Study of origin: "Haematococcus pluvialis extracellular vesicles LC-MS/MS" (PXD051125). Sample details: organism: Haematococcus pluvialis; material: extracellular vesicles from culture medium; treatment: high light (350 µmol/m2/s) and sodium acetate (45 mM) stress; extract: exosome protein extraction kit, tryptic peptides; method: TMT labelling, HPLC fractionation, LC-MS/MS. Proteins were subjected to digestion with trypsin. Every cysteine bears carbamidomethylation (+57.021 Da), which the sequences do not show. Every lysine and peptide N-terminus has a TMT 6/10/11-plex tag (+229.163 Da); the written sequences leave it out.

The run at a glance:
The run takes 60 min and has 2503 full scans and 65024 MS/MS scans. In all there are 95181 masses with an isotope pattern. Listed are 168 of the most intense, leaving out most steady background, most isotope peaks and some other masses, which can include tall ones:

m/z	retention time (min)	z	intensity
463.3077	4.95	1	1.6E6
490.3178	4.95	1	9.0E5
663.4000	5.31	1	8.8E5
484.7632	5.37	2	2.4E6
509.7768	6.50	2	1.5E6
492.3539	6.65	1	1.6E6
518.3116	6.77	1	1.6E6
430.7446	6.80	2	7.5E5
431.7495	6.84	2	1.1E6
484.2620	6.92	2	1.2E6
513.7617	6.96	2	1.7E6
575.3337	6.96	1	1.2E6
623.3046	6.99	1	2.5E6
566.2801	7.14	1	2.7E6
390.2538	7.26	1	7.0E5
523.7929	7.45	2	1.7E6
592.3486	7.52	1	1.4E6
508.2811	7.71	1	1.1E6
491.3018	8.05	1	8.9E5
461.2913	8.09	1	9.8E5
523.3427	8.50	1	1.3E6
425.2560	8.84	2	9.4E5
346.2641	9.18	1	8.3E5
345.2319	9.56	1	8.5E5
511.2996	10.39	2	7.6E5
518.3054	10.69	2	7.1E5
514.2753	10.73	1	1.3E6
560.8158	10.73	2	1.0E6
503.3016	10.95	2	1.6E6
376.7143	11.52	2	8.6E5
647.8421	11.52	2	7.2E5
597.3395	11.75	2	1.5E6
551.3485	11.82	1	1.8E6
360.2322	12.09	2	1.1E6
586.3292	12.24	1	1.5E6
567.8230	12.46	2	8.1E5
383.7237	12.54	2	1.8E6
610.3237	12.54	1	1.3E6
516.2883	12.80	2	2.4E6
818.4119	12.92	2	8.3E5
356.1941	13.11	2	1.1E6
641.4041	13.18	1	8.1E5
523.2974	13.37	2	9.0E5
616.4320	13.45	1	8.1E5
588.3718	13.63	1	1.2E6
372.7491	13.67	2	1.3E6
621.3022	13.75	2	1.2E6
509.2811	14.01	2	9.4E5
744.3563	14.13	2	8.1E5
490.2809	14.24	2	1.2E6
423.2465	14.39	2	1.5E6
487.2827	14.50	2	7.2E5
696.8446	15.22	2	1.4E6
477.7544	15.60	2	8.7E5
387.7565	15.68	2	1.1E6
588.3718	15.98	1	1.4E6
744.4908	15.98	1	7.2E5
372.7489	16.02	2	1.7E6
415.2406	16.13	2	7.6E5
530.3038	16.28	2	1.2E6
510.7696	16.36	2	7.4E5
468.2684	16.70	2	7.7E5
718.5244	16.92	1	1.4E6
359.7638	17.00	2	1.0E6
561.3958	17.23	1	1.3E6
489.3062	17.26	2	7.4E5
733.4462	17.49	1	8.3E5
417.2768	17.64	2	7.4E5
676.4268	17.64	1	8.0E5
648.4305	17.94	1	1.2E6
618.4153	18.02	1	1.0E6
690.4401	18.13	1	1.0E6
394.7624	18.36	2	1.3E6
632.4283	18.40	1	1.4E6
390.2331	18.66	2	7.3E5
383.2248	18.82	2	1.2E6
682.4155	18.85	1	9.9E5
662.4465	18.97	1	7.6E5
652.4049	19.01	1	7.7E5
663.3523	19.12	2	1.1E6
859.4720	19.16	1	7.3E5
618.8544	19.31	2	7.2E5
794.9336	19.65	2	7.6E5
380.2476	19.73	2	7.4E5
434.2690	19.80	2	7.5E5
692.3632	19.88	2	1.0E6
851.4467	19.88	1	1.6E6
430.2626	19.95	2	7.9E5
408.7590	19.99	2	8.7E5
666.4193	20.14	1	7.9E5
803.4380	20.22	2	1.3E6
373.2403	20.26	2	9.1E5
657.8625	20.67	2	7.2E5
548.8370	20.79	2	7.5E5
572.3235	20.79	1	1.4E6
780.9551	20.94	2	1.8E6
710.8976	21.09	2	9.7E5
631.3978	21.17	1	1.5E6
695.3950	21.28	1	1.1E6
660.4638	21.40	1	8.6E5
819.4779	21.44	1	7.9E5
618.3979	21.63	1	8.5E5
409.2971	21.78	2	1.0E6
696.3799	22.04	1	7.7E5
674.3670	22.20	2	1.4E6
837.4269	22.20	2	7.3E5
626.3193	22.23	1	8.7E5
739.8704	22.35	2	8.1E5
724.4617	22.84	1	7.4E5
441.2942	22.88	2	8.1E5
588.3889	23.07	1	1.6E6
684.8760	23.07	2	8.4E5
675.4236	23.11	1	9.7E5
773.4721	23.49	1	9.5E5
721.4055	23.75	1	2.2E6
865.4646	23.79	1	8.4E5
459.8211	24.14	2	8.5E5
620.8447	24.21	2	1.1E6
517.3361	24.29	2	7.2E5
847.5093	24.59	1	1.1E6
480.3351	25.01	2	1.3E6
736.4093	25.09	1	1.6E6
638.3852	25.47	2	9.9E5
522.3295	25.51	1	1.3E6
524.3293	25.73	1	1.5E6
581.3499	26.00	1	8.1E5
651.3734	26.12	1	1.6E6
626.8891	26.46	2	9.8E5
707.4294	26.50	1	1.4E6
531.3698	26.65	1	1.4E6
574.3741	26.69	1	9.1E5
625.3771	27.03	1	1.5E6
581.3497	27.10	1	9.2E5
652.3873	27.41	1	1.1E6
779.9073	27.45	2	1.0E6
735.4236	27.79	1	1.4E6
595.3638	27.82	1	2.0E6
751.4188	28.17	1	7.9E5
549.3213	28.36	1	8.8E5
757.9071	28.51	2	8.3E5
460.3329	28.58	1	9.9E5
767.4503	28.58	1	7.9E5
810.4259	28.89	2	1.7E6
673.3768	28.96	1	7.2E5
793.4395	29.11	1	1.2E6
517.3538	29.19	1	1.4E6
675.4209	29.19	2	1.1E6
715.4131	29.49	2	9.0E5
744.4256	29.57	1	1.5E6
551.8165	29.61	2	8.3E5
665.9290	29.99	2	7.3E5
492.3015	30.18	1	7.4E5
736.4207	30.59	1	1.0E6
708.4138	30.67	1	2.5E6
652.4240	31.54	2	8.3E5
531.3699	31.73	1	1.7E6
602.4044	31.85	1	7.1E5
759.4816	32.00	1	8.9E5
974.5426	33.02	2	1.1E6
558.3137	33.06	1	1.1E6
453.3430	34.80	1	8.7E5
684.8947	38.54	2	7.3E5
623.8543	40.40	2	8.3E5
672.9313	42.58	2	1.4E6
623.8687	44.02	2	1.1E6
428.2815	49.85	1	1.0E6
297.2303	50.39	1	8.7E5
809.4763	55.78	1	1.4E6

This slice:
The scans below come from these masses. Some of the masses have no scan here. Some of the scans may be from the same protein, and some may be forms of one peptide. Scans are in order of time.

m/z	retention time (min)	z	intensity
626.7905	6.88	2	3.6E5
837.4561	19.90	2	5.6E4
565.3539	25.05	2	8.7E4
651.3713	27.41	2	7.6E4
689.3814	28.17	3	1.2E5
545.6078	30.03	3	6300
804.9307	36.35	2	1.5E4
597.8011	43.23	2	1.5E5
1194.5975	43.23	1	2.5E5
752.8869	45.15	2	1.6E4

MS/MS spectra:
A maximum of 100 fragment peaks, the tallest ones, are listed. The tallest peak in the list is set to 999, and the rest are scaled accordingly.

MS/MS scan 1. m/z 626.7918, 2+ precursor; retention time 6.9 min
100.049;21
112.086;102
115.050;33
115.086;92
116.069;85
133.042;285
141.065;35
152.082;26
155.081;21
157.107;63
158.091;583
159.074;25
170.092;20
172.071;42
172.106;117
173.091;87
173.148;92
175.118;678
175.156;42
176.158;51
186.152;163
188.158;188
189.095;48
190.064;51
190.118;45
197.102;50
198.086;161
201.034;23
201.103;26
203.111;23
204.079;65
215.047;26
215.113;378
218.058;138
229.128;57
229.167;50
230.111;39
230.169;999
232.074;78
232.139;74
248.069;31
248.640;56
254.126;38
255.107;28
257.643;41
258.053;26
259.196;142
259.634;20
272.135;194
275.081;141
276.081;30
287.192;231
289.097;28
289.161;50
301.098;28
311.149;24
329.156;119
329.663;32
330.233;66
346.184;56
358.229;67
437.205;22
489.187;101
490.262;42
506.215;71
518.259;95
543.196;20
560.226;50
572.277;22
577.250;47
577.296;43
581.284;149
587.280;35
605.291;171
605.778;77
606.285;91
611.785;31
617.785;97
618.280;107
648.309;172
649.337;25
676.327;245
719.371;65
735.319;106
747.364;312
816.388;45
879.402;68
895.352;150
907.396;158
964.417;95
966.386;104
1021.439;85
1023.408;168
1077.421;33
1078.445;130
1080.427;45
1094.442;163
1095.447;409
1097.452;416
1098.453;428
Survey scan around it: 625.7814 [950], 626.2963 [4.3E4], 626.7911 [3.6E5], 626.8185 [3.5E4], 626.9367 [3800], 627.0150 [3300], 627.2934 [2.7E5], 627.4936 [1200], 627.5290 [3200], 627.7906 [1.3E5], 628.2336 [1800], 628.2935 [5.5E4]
Labelled peaks:
175.12	y1+
232.14	y2+
289.16	y3+
346.18	y4+
506.22	y5+
577.25	y6+
735.32	y8+
895.35	y9+
966.39	y10+
287.19	b1+
358.23	b2+
518.26	b3+
605.29	b4+
676.33	b5+
747.36	b6+
907.40	b7+
964.42	b8+
1021.44	b9+
157.11	y1-H2O+
158.09	y1-NH3+
215.11	y2-NH3+
272.14	y3-NH3+
329.16	y4-NH3+
489.19	y5-NH3+
560.23	y6-NH3+
587.28	b4-H2O+
259.20	a1+
330.23	a2+
490.26	a3+
577.30	a4+
719.37	a6+
879.40	a7+
617.79	precursor-H2O++
618.28	precursor-NH3++
115.05	int. GG
172.07	int. GGG
190.06	int. CG-CO
204.08	int. AC-CO
218.06	int. CG
232.07	int. AC
248.07	int. CS
275.08	int. CGG
289.10	int. ACG
112.09	imm. R-NH3
133.04	imm. C(cam)
230.17	cleaved tag
Ranking:
- GACSAACGGGR (0.99)

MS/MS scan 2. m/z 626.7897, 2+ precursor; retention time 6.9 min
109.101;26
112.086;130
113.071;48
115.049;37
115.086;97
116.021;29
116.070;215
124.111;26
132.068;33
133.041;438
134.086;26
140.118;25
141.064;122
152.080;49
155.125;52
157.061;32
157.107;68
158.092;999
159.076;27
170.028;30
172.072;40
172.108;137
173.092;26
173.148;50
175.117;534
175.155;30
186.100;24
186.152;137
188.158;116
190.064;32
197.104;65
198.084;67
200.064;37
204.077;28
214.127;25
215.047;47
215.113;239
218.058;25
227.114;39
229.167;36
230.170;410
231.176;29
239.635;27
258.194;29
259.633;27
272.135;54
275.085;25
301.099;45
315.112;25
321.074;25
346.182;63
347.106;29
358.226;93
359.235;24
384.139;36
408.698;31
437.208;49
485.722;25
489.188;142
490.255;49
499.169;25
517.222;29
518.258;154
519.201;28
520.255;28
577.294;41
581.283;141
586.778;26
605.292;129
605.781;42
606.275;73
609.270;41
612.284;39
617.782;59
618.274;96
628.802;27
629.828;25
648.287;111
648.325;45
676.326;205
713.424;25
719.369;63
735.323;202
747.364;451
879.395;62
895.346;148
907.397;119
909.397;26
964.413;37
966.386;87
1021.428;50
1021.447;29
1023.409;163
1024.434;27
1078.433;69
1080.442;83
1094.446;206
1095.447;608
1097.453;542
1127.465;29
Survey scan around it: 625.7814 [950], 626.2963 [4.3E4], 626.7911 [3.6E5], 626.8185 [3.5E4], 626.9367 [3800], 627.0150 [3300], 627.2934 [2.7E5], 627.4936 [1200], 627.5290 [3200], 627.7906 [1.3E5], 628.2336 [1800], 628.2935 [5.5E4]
Same precursor as scan 1 and at about the same time. Shared peaks include that scan's b7+, b8+, b9+, y1+, y4+, y8+, y9+ and y10+.
Labelled peaks:
175.12	y1+
346.18	y4+
648.29	y7+
735.32	y8+
895.35	y9+
966.39	y10+
358.23	b2+
518.26	b3+
605.29	b4+
676.33	b5+
747.36	b6+
907.40	b7+
964.41	b8+
1021.45	b9+
157.11	y1-H2O+
158.09	y1-NH3+
214.13	y2-H2O+
215.11	y2-NH3+
272.14	y3-NH3+
489.19	y5-NH3+
577.29	a4+
719.37	a6+
879.40	a7+
617.78	precursor-H2O++
618.27	precursor-NH3++
115.05	int. GG
141.06	int. SA-H2O
159.08	int. SA
172.07	int. GGG
190.06	int. CG-CO
218.06	int. CG
112.09	imm. R-NH3
133.04	imm. C(cam)
230.17	cleaved tag
Ranking:
- GACSAACGGGR (0.99)

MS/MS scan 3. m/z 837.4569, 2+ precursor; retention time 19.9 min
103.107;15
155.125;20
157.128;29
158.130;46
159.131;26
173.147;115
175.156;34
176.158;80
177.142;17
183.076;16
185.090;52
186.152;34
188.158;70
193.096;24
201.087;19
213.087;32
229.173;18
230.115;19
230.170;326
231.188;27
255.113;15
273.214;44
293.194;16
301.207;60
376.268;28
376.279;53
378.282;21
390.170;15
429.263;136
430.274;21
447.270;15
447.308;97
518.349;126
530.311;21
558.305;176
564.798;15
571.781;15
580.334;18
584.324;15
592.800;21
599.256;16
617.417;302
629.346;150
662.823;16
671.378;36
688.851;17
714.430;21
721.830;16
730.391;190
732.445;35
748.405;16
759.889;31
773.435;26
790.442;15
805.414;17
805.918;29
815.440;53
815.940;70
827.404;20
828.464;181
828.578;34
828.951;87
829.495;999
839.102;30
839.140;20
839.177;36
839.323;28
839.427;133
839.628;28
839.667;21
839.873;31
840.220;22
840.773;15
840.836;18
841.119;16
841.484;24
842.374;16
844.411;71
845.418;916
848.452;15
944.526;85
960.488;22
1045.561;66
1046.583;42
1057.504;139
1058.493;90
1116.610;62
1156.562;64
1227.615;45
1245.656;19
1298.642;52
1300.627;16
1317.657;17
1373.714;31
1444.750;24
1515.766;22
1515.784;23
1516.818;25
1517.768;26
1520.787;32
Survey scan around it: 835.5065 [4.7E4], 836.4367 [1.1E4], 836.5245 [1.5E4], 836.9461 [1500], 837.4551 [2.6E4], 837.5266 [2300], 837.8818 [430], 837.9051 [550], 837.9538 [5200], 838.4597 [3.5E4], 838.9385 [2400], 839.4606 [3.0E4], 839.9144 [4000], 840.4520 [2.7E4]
Labelled peaks:
376.28	y1+
447.31	y2+
518.35	y3+
617.42	y4+
732.45	y5+
829.50	y6+
944.53	y7+
1045.56	y8+
1116.61	y9+
1245.66	y10+
1373.71	y11+
301.21	b1+
429.26	b2+
558.31	b3+
629.35	b4+
730.39	b5+
845.42	b6+
1057.50	b8+
1156.56	b9+
1227.62	b10+
1298.64	b11+
714.43	y5-H2O+
827.40	b6-H2O+
273.21	a1+
530.31	a3+
828.46	precursor-H2O++
828.95	precursor-NH3++
183.08	int. EA-H2O
185.09	int. DP-CO
201.09	int. EA
213.09	int. DP
230.17	cleaved tag
Ranking:
- AQEATDPDVAAK (0.99)

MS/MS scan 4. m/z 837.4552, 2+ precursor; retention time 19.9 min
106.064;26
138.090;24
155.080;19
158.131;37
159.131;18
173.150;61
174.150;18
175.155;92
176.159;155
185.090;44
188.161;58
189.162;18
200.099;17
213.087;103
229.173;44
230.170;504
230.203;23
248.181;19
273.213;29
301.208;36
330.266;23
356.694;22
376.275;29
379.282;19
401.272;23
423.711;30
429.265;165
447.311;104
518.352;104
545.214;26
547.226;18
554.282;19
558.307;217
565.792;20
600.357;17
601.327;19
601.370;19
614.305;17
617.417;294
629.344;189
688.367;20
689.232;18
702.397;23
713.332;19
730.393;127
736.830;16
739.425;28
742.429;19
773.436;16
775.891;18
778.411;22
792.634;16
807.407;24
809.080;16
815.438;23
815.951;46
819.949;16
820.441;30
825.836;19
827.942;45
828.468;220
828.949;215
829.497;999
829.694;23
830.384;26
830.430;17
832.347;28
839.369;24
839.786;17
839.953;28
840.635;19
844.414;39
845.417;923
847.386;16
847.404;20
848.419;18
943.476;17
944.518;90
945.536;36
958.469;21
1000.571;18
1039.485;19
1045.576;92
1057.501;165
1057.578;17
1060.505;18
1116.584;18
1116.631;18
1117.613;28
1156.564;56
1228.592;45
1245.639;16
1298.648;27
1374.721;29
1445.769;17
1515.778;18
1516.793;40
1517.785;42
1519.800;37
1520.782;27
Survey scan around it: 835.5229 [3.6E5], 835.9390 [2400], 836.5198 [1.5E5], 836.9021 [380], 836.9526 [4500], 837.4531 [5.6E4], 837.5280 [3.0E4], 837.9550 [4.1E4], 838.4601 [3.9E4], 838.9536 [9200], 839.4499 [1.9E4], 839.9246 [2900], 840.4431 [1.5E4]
Same precursor as scan 3 and at about the same time. Recurring here: that scan's y1+, y2+, y3+, y4+, y6+, y7+, y8+ and y10+.
Labelled peaks:
376.28	y1+
447.31	y2+
518.35	y3+
617.42	y4+
829.50	y6+
944.52	y7+
1045.58	y8+
1245.64	y10+
301.21	b1+
429.27	b2+
558.31	b3+
629.34	b4+
730.39	b5+
845.42	b6+
1057.50	b8+
1156.56	b9+
1298.65	b11+
1039.49	b8-H2O+
273.21	a1+
401.27	a2+
702.40	a5+
828.95	precursor-NH3++
185.09	int. DP-CO
213.09	int. DP
230.17	cleaved tag
Ranking:
- AQEATDPDVAAK (0.99)

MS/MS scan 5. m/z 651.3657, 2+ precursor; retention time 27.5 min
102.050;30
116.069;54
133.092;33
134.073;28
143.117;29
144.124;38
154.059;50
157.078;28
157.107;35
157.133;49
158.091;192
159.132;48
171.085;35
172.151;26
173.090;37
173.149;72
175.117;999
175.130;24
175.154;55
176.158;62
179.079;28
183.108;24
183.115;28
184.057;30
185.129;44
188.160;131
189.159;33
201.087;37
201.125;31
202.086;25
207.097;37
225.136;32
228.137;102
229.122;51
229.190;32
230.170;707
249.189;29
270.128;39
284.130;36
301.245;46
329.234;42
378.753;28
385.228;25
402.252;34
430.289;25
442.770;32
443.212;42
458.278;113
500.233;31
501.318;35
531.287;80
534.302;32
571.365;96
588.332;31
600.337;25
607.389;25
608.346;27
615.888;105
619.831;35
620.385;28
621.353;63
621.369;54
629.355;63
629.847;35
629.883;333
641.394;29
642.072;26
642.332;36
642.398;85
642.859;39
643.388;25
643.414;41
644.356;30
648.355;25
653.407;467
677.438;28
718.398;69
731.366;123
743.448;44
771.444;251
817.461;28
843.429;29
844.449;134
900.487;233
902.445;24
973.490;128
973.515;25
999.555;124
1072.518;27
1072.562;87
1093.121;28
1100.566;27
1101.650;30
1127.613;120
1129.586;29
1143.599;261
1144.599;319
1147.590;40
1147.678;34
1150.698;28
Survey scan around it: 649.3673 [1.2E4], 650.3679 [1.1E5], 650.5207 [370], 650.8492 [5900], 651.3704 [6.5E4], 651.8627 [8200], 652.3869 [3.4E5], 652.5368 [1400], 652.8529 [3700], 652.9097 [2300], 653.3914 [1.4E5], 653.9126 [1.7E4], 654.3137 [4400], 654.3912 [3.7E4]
Labelled peaks:
175.12	y1+
531.29	y4+
731.37	y6+
844.45	y7+
973.49	y8+
329.23	b1+
458.28	b2+
571.37	b3+
642.40	b4+
771.44	b5+
900.49	b6+
999.56	b7+
1127.61	b8+
157.11	y1-H2O+
158.09	y1-NH3+
301.25	a1+
430.29	a2+
743.45	a5+
642.86	precursor-NH3++
443.21	int. ELAE
230.17	cleaved tag
Ranking:
- VELAEEVQR (0.95)

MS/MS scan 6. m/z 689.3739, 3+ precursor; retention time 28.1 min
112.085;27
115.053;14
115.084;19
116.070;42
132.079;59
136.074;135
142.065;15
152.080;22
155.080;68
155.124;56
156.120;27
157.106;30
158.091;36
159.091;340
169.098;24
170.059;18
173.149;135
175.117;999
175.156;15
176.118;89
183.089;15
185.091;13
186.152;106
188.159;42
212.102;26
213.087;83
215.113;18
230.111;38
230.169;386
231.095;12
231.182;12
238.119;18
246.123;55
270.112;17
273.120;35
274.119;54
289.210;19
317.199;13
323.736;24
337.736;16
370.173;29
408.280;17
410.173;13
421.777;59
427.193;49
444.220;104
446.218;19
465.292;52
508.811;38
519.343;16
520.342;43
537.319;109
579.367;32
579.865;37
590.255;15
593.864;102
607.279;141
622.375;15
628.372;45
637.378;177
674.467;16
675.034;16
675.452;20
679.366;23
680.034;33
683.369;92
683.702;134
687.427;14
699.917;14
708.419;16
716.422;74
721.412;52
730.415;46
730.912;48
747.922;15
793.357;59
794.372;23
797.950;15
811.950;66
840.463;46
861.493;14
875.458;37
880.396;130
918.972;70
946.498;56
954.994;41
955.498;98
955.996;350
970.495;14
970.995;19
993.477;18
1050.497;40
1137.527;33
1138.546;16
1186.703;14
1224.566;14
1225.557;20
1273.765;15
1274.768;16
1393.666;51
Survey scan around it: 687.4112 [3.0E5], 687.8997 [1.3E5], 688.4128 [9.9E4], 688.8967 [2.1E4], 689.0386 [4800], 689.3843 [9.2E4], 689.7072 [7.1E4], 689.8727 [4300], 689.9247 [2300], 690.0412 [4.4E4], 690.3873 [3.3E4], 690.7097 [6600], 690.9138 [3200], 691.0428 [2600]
Labelled peaks:
175.12	y1+
444.22	y4+
607.28	y5+
793.36	y6+
880.40	y7+
993.48	y8+
1050.50	y9+
1137.53	y10+
1224.57	y11+
875.46	y14++
317.20	b1+
674.47	b2+
337.74	b2++
421.78	b4++
465.29	b5++
508.81	b6++
537.32	b7++
1186.70	b8+
593.86	b8++
1273.77	b9+
637.38	b9++
730.42	b10++
811.95	b11++
840.46	b12++
946.50	b14++
157.11	y1-H2O+
158.09	y1-NH3+
273.12	y2-NH3+
370.17	y3-NH3+
427.19	y4-NH3+
590.26	y5-NH3+
628.37	b9-H2O++
721.41	b10-H2O++
289.21	a1+
683.37	precursor-H2O+++
683.70	precursor-NH3+++
155.08	int. GP
169.10	int. PA
185.09	int. PD-CO
213.09	int. PD
246.12	int. SW-CO
274.12	int. SW
112.09	imm. R-NH3
136.07	imm. Y
159.09	imm. W
230.17	cleaved tag
730.91	b10++ iso1
1274.77	b9+ iso1
Ranking:
- SKPASSGISWYGPDR (0.99)

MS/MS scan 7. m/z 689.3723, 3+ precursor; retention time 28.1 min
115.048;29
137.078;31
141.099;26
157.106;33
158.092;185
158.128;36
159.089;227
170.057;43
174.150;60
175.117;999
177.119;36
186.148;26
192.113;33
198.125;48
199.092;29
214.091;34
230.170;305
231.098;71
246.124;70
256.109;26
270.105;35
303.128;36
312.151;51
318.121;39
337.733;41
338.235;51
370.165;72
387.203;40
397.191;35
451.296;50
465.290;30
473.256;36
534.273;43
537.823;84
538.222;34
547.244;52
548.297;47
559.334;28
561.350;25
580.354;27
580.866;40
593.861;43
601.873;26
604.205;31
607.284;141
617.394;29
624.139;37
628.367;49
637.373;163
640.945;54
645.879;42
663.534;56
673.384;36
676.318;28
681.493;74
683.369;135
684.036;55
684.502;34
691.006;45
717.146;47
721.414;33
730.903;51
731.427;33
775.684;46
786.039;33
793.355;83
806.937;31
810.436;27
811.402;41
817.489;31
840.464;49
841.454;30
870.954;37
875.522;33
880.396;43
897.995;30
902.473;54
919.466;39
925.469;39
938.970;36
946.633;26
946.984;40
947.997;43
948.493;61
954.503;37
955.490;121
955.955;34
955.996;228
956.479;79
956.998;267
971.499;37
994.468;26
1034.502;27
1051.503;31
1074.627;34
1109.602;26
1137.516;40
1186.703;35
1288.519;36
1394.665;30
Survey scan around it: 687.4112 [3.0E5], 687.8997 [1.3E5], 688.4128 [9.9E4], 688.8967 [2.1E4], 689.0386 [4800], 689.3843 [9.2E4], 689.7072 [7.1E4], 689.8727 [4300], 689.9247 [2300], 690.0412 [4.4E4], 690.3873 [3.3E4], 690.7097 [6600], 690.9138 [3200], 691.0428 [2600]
Same precursor as scan 6 and at about the same time. Shared peaks include that scan's b8++, b9++, b12++, y1+, y5+, y6+, y7+ and y10+.
Labelled peaks:
175.12	y1+
387.20	y3+
607.28	y5+
793.36	y6+
397.19	y6++
880.40	y7+
1137.52	y10+
337.73	b2++
465.29	b5++
1186.70	b8+
593.86	b8++
637.37	b9++
840.46	b12++
157.11	y1-H2O+
158.09	y1-NH3+
370.17	y3-NH3+
628.37	b9-H2O++
721.41	b10-H2O++
683.37	precursor-H2O+++
303.13	int. ASSG
159.09	imm. W
230.17	cleaved tag
Ranking:
- SKPASSGISWYGPDR (0.99)

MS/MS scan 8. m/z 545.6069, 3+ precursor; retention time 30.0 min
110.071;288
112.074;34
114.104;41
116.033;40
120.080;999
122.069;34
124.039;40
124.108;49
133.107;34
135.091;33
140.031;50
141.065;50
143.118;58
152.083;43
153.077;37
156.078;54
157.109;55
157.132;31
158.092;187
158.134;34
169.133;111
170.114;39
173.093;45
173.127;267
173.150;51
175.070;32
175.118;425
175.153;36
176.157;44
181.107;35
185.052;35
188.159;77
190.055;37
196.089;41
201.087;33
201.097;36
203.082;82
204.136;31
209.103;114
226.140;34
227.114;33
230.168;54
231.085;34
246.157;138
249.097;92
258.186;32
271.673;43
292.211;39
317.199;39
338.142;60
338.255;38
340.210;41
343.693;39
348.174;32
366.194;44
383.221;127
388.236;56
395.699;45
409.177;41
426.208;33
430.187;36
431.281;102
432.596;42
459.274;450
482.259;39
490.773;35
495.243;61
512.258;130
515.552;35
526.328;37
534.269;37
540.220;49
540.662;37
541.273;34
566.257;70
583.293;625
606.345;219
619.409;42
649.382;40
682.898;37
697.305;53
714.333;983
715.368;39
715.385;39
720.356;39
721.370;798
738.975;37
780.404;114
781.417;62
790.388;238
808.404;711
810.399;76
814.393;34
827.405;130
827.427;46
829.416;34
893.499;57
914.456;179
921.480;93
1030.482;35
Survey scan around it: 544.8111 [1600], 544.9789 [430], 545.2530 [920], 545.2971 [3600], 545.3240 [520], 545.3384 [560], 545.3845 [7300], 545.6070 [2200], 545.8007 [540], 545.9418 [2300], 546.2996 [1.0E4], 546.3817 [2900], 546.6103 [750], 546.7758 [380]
Labelled peaks:
175.12	y1+
246.16	y2+
383.22	y3+
512.26	y4+
583.29	y5+
714.33	y6+
827.43	y7+
914.46	y8+
317.20	b1+
388.24	b2+
459.27	b3+
606.35	b4+
721.37	b5+
808.40	b6+
921.48	b7+
157.11	y1-H2O+
158.09	y1-NH3+
366.19	y3-NH3+
566.26	y5-NH3+
697.31	y6-NH3+
810.40	y7-NH3+
790.39	b6-H2O+
431.28	a3+
780.40	a6+
173.09	int. AE-CO
181.11	int. HA-CO
201.09	int. AE
209.10	int. HA
338.14	int. AEH
110.07	imm. H
120.08	imm. F
230.17	cleaved tag
Ranking:
- SAAFDSIMAEHAR (0.99)

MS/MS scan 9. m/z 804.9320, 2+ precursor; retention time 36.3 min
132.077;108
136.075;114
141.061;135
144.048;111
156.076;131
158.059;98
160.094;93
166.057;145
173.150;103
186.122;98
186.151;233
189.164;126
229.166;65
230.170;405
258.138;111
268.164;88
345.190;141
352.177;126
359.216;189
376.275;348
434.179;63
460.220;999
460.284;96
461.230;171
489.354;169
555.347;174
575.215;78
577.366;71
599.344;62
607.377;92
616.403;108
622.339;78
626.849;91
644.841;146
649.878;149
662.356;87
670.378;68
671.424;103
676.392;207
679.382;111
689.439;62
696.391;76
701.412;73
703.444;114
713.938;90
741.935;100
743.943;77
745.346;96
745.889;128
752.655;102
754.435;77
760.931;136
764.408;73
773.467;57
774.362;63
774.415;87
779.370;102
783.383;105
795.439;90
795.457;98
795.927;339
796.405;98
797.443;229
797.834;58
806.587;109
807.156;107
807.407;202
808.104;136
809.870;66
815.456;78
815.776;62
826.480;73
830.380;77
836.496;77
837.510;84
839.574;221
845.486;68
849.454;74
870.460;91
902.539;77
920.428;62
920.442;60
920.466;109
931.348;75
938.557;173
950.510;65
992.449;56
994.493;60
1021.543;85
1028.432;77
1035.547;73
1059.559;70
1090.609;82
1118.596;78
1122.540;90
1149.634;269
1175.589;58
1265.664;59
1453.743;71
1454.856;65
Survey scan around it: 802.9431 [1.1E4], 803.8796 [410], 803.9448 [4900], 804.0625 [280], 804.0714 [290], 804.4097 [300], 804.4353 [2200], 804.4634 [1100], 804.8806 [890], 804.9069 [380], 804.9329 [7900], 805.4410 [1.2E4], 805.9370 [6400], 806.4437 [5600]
Labelled peaks:
376.28	y1+
489.35	y2+
689.44	y4+
836.50	y5+
1149.63	y8+
460.22	b2+
920.43	b6+
671.42	y4-H2O+
460.28	y6-H2O++
1035.55	y7-NH3+
795.93	precursor-H2O++
796.41	precursor-NH3++
230.17	cleaved tag
Ranking:
- DDPDTFAELK (0.98)

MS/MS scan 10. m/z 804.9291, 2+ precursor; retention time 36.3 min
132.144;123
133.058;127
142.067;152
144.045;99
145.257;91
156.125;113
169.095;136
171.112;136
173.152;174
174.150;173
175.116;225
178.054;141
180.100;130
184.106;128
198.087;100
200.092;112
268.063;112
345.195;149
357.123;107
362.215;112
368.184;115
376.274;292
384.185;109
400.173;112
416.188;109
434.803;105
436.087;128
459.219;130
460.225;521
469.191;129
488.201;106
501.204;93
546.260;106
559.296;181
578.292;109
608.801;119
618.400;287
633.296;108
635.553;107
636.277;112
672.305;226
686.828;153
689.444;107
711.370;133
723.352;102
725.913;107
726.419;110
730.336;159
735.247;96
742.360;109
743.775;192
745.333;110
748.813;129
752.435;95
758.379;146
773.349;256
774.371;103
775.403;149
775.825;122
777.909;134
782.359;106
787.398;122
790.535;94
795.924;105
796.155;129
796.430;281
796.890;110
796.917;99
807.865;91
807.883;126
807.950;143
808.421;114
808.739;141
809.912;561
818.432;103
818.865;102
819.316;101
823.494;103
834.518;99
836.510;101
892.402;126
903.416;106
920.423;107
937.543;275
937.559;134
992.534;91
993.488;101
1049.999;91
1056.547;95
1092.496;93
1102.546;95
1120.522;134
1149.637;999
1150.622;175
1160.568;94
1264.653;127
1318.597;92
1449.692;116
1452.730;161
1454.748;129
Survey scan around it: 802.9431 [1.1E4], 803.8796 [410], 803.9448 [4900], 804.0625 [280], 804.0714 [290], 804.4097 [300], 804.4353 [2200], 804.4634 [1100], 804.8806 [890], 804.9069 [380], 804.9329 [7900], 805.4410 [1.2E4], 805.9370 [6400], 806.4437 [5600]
The same precursor as scan 9 and at about the same time. Shared peaks include scan 9's b2+, b6+, y1+, y4+, y5+ and y8+.
Labelled peaks:
376.27	y1+
618.40	y3+
689.44	y4+
836.51	y5+
937.56	y6+
1149.64	y8+
1264.65	y9+
345.20	b1+
460.23	b2+
672.31	b4+
773.35	b5+
920.42	b6+
795.92	precursor-H2O++
796.43	precursor-NH3++
Ranking:
- DDPDTFAELK (0.99)

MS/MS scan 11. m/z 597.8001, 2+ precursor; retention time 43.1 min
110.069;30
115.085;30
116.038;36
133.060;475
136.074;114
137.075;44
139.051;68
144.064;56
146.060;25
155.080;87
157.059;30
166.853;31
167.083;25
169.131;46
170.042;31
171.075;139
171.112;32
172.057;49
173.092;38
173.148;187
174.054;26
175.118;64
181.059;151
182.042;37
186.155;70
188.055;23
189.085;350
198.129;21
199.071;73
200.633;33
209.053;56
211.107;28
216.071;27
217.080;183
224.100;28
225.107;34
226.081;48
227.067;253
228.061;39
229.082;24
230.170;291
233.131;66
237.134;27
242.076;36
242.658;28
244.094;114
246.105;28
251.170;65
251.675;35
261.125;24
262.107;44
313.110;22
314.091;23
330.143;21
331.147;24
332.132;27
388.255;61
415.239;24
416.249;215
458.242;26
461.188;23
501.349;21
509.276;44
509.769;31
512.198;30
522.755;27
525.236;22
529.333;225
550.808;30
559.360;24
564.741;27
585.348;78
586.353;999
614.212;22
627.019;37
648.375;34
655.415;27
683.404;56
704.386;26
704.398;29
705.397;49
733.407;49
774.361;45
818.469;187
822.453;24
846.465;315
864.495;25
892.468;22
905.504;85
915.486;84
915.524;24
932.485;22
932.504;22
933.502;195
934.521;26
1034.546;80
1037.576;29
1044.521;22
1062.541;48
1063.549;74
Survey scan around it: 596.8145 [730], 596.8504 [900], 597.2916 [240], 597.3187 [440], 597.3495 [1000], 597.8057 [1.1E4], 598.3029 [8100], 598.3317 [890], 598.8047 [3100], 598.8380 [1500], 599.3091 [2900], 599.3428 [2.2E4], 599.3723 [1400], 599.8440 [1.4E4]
Labelled peaks:
133.06	y1+
512.20	y4+
416.25	b1+
529.33	b2+
586.35	b3+
683.40	b4+
846.47	b5+
933.50	b6+
1062.54	b7+
244.09	y2-H2O+
915.49	b6-H2O+
1044.52	b7-H2O+
388.26	a1+
655.42	a4+
818.47	a5+
905.50	a6+
1034.55	a7+
136.07	imm. Y
230.17	cleaved tag
Ranking:
- WLGPYSEN (0.99)

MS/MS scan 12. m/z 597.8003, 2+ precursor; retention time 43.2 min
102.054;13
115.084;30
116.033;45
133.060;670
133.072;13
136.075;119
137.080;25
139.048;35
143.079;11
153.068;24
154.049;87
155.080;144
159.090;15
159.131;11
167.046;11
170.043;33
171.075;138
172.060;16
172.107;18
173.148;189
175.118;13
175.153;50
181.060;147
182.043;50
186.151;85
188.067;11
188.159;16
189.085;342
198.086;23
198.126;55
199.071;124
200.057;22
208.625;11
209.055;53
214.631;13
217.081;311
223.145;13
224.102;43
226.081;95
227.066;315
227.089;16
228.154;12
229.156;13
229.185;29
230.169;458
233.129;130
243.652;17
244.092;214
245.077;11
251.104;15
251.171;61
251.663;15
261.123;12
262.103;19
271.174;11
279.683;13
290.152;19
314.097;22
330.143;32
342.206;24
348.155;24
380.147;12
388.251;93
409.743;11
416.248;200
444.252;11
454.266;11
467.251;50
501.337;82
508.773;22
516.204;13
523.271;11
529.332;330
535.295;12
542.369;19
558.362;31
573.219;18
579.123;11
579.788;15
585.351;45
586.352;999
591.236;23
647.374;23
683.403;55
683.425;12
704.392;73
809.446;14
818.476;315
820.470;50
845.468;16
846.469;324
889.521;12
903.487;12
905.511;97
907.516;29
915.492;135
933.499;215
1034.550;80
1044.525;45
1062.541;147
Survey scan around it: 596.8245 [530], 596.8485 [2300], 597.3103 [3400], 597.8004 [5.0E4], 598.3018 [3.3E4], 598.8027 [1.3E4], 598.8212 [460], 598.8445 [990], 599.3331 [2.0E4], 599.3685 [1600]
The same precursor as scan 11 and at about the same time. Shared peaks include scan 11's b1+, b2+, b3+, b4+, b5+, b6+, b7+ and y1+.
Labelled peaks:
133.06	y1+
262.10	y2+
416.25	b1+
529.33	b2+
586.35	b3+
683.40	b4+
846.47	b5+
933.50	b6+
1062.54	b7+
116.03	y1-NH3+
244.09	y2-H2O+
245.08	y2-NH3+
591.24	y5-H2O+
915.49	b6-H2O+
1044.53	b7-H2O+
388.25	a1+
501.34	a2+
558.36	a3+
818.48	a5+
905.51	a6+
1034.55	a7+
155.08	int. GP
189.09	int. SE-CO
199.07	int. SE-H2O
217.08	int. SE
233.13	int. PY-CO
251.10	int. YS
261.12	int. PY
330.14	int. PYS-H2O
348.16	int. PYS
380.15	int. YSE
102.05	imm. E
136.08	imm. Y
159.09	imm. W
230.17	cleaved tag
137.08	imm. Y iso1
Ranking:
- WLGPYSEN (0.99)

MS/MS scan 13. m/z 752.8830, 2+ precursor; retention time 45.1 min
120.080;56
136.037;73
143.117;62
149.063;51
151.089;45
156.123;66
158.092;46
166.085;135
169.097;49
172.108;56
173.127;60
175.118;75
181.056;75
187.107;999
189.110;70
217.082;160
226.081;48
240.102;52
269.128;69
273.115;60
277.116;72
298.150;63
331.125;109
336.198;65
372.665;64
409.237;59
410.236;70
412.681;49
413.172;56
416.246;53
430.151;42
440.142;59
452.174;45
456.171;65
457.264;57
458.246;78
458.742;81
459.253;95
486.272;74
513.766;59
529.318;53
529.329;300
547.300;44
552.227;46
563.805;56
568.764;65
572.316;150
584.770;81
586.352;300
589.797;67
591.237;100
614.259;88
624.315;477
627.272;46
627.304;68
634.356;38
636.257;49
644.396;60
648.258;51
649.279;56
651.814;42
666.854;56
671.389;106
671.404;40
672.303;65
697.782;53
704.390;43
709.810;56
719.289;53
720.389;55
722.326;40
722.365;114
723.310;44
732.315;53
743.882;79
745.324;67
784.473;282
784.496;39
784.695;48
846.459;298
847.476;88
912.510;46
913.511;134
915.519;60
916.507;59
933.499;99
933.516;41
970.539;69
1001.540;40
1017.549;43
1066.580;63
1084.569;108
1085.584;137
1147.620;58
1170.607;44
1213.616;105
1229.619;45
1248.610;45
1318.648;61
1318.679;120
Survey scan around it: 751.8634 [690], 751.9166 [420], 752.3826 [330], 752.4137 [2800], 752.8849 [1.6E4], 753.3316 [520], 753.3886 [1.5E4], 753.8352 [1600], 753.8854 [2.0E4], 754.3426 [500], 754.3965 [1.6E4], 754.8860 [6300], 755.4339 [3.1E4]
Against scan 12, the neutral mass is about 310.17 Da heavier. The peaks in common include scan 12's b1+, b2+, b3+, b5+ and b6+.
Labelled peaks:
187.11	y2+
416.25	b1+
529.33	b2+
586.35	b3+
846.46	b5+
933.50	b6+
1318.65	b10+
169.10	y2-H2O+
1229.62	b9-H2O+
743.88	precursor-H2O++
591.24	int. PYSEN
Ranking:
- WLGPYSENAAPA (0.99)

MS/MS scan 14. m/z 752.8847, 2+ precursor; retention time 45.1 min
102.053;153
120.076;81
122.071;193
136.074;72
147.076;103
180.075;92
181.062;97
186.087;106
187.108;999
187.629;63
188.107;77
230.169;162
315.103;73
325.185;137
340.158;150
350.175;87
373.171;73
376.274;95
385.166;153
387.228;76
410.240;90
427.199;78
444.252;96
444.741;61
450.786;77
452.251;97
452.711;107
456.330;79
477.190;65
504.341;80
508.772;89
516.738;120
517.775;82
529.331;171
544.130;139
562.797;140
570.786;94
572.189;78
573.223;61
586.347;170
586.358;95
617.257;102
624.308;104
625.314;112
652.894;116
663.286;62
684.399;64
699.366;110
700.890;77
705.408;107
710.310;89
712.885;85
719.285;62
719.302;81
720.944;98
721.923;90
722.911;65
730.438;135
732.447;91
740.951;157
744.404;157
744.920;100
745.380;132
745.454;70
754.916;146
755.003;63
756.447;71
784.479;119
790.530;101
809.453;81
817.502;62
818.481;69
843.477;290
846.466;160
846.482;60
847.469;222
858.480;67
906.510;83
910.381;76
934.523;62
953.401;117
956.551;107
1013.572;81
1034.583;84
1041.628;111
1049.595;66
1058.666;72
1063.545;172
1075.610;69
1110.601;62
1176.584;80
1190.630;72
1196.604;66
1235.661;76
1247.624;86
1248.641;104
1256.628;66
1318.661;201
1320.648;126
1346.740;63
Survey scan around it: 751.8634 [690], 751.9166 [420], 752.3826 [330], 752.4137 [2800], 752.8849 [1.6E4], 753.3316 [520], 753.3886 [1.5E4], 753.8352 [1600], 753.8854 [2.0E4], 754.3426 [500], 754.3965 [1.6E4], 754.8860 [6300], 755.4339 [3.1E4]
Same precursor as scan 13 and at about the same time. Shared peaks include that scan's b2+, b3+, b5+, b10+ and y2+.
Labelled peaks:
187.11	y2+
529.33	b2+
586.36	b3+
846.47	b5+
1176.58	b8+
1247.62	b9+
1318.66	b10+
136.07	imm. Y
230.17	cleaved tag
Ranking:
- WLGPYSENAAPA (0.99)

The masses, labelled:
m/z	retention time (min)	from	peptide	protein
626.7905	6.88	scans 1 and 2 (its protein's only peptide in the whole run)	GACSAACGGGR	A disintegrin and metalloproteinase with thrombospondin motifs 13 (A0A699ZHE0) (rests on one peptide)
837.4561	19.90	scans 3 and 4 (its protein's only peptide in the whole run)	AQEATDPDVAAK	Oil globule associated protein (E2JF04) (rests on one peptide)
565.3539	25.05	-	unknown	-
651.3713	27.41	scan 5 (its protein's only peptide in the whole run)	VELAEEVQR	GrpE protein homolog (A0A699Z4Y6) (rests on one peptide)
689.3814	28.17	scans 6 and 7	SKPASSGISWYGPDR	Chlorophyll a-b binding protein, chloroplastic (A0A699Z5D0)
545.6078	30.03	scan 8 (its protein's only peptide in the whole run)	SAAFDSIMAEHAR	Alba domain-containing protein (A0A699Z5C6) (rests on one peptide)
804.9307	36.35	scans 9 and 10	DDPDTFAELK	Chlorophyll a-b binding protein, chloroplastic (A0A699Z5D0)
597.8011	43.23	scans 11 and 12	WLGPYSEN	Chlorophyll a-b binding protein, chloroplastic (A0A699Z5D0)
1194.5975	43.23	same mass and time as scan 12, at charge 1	WLGPYSEN	Chlorophyll a-b binding protein, chloroplastic (A0A699Z5D0)
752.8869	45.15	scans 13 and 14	WLGPYSENAAPA	Chlorophyll a-b binding protein, chloroplastic (A0A699Z5D0)

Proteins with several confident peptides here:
- Scans 6, 7, 9, 10, 11, 12, 13 and 14: 4 peptides of Chlorophyll a-b binding protein, chloroplastic (HaLaN_05988, A0A699Z5D0, Haematococcus lacustris). These scans cover residues 4-18, 21-32 and 166-175 of its 229 residues.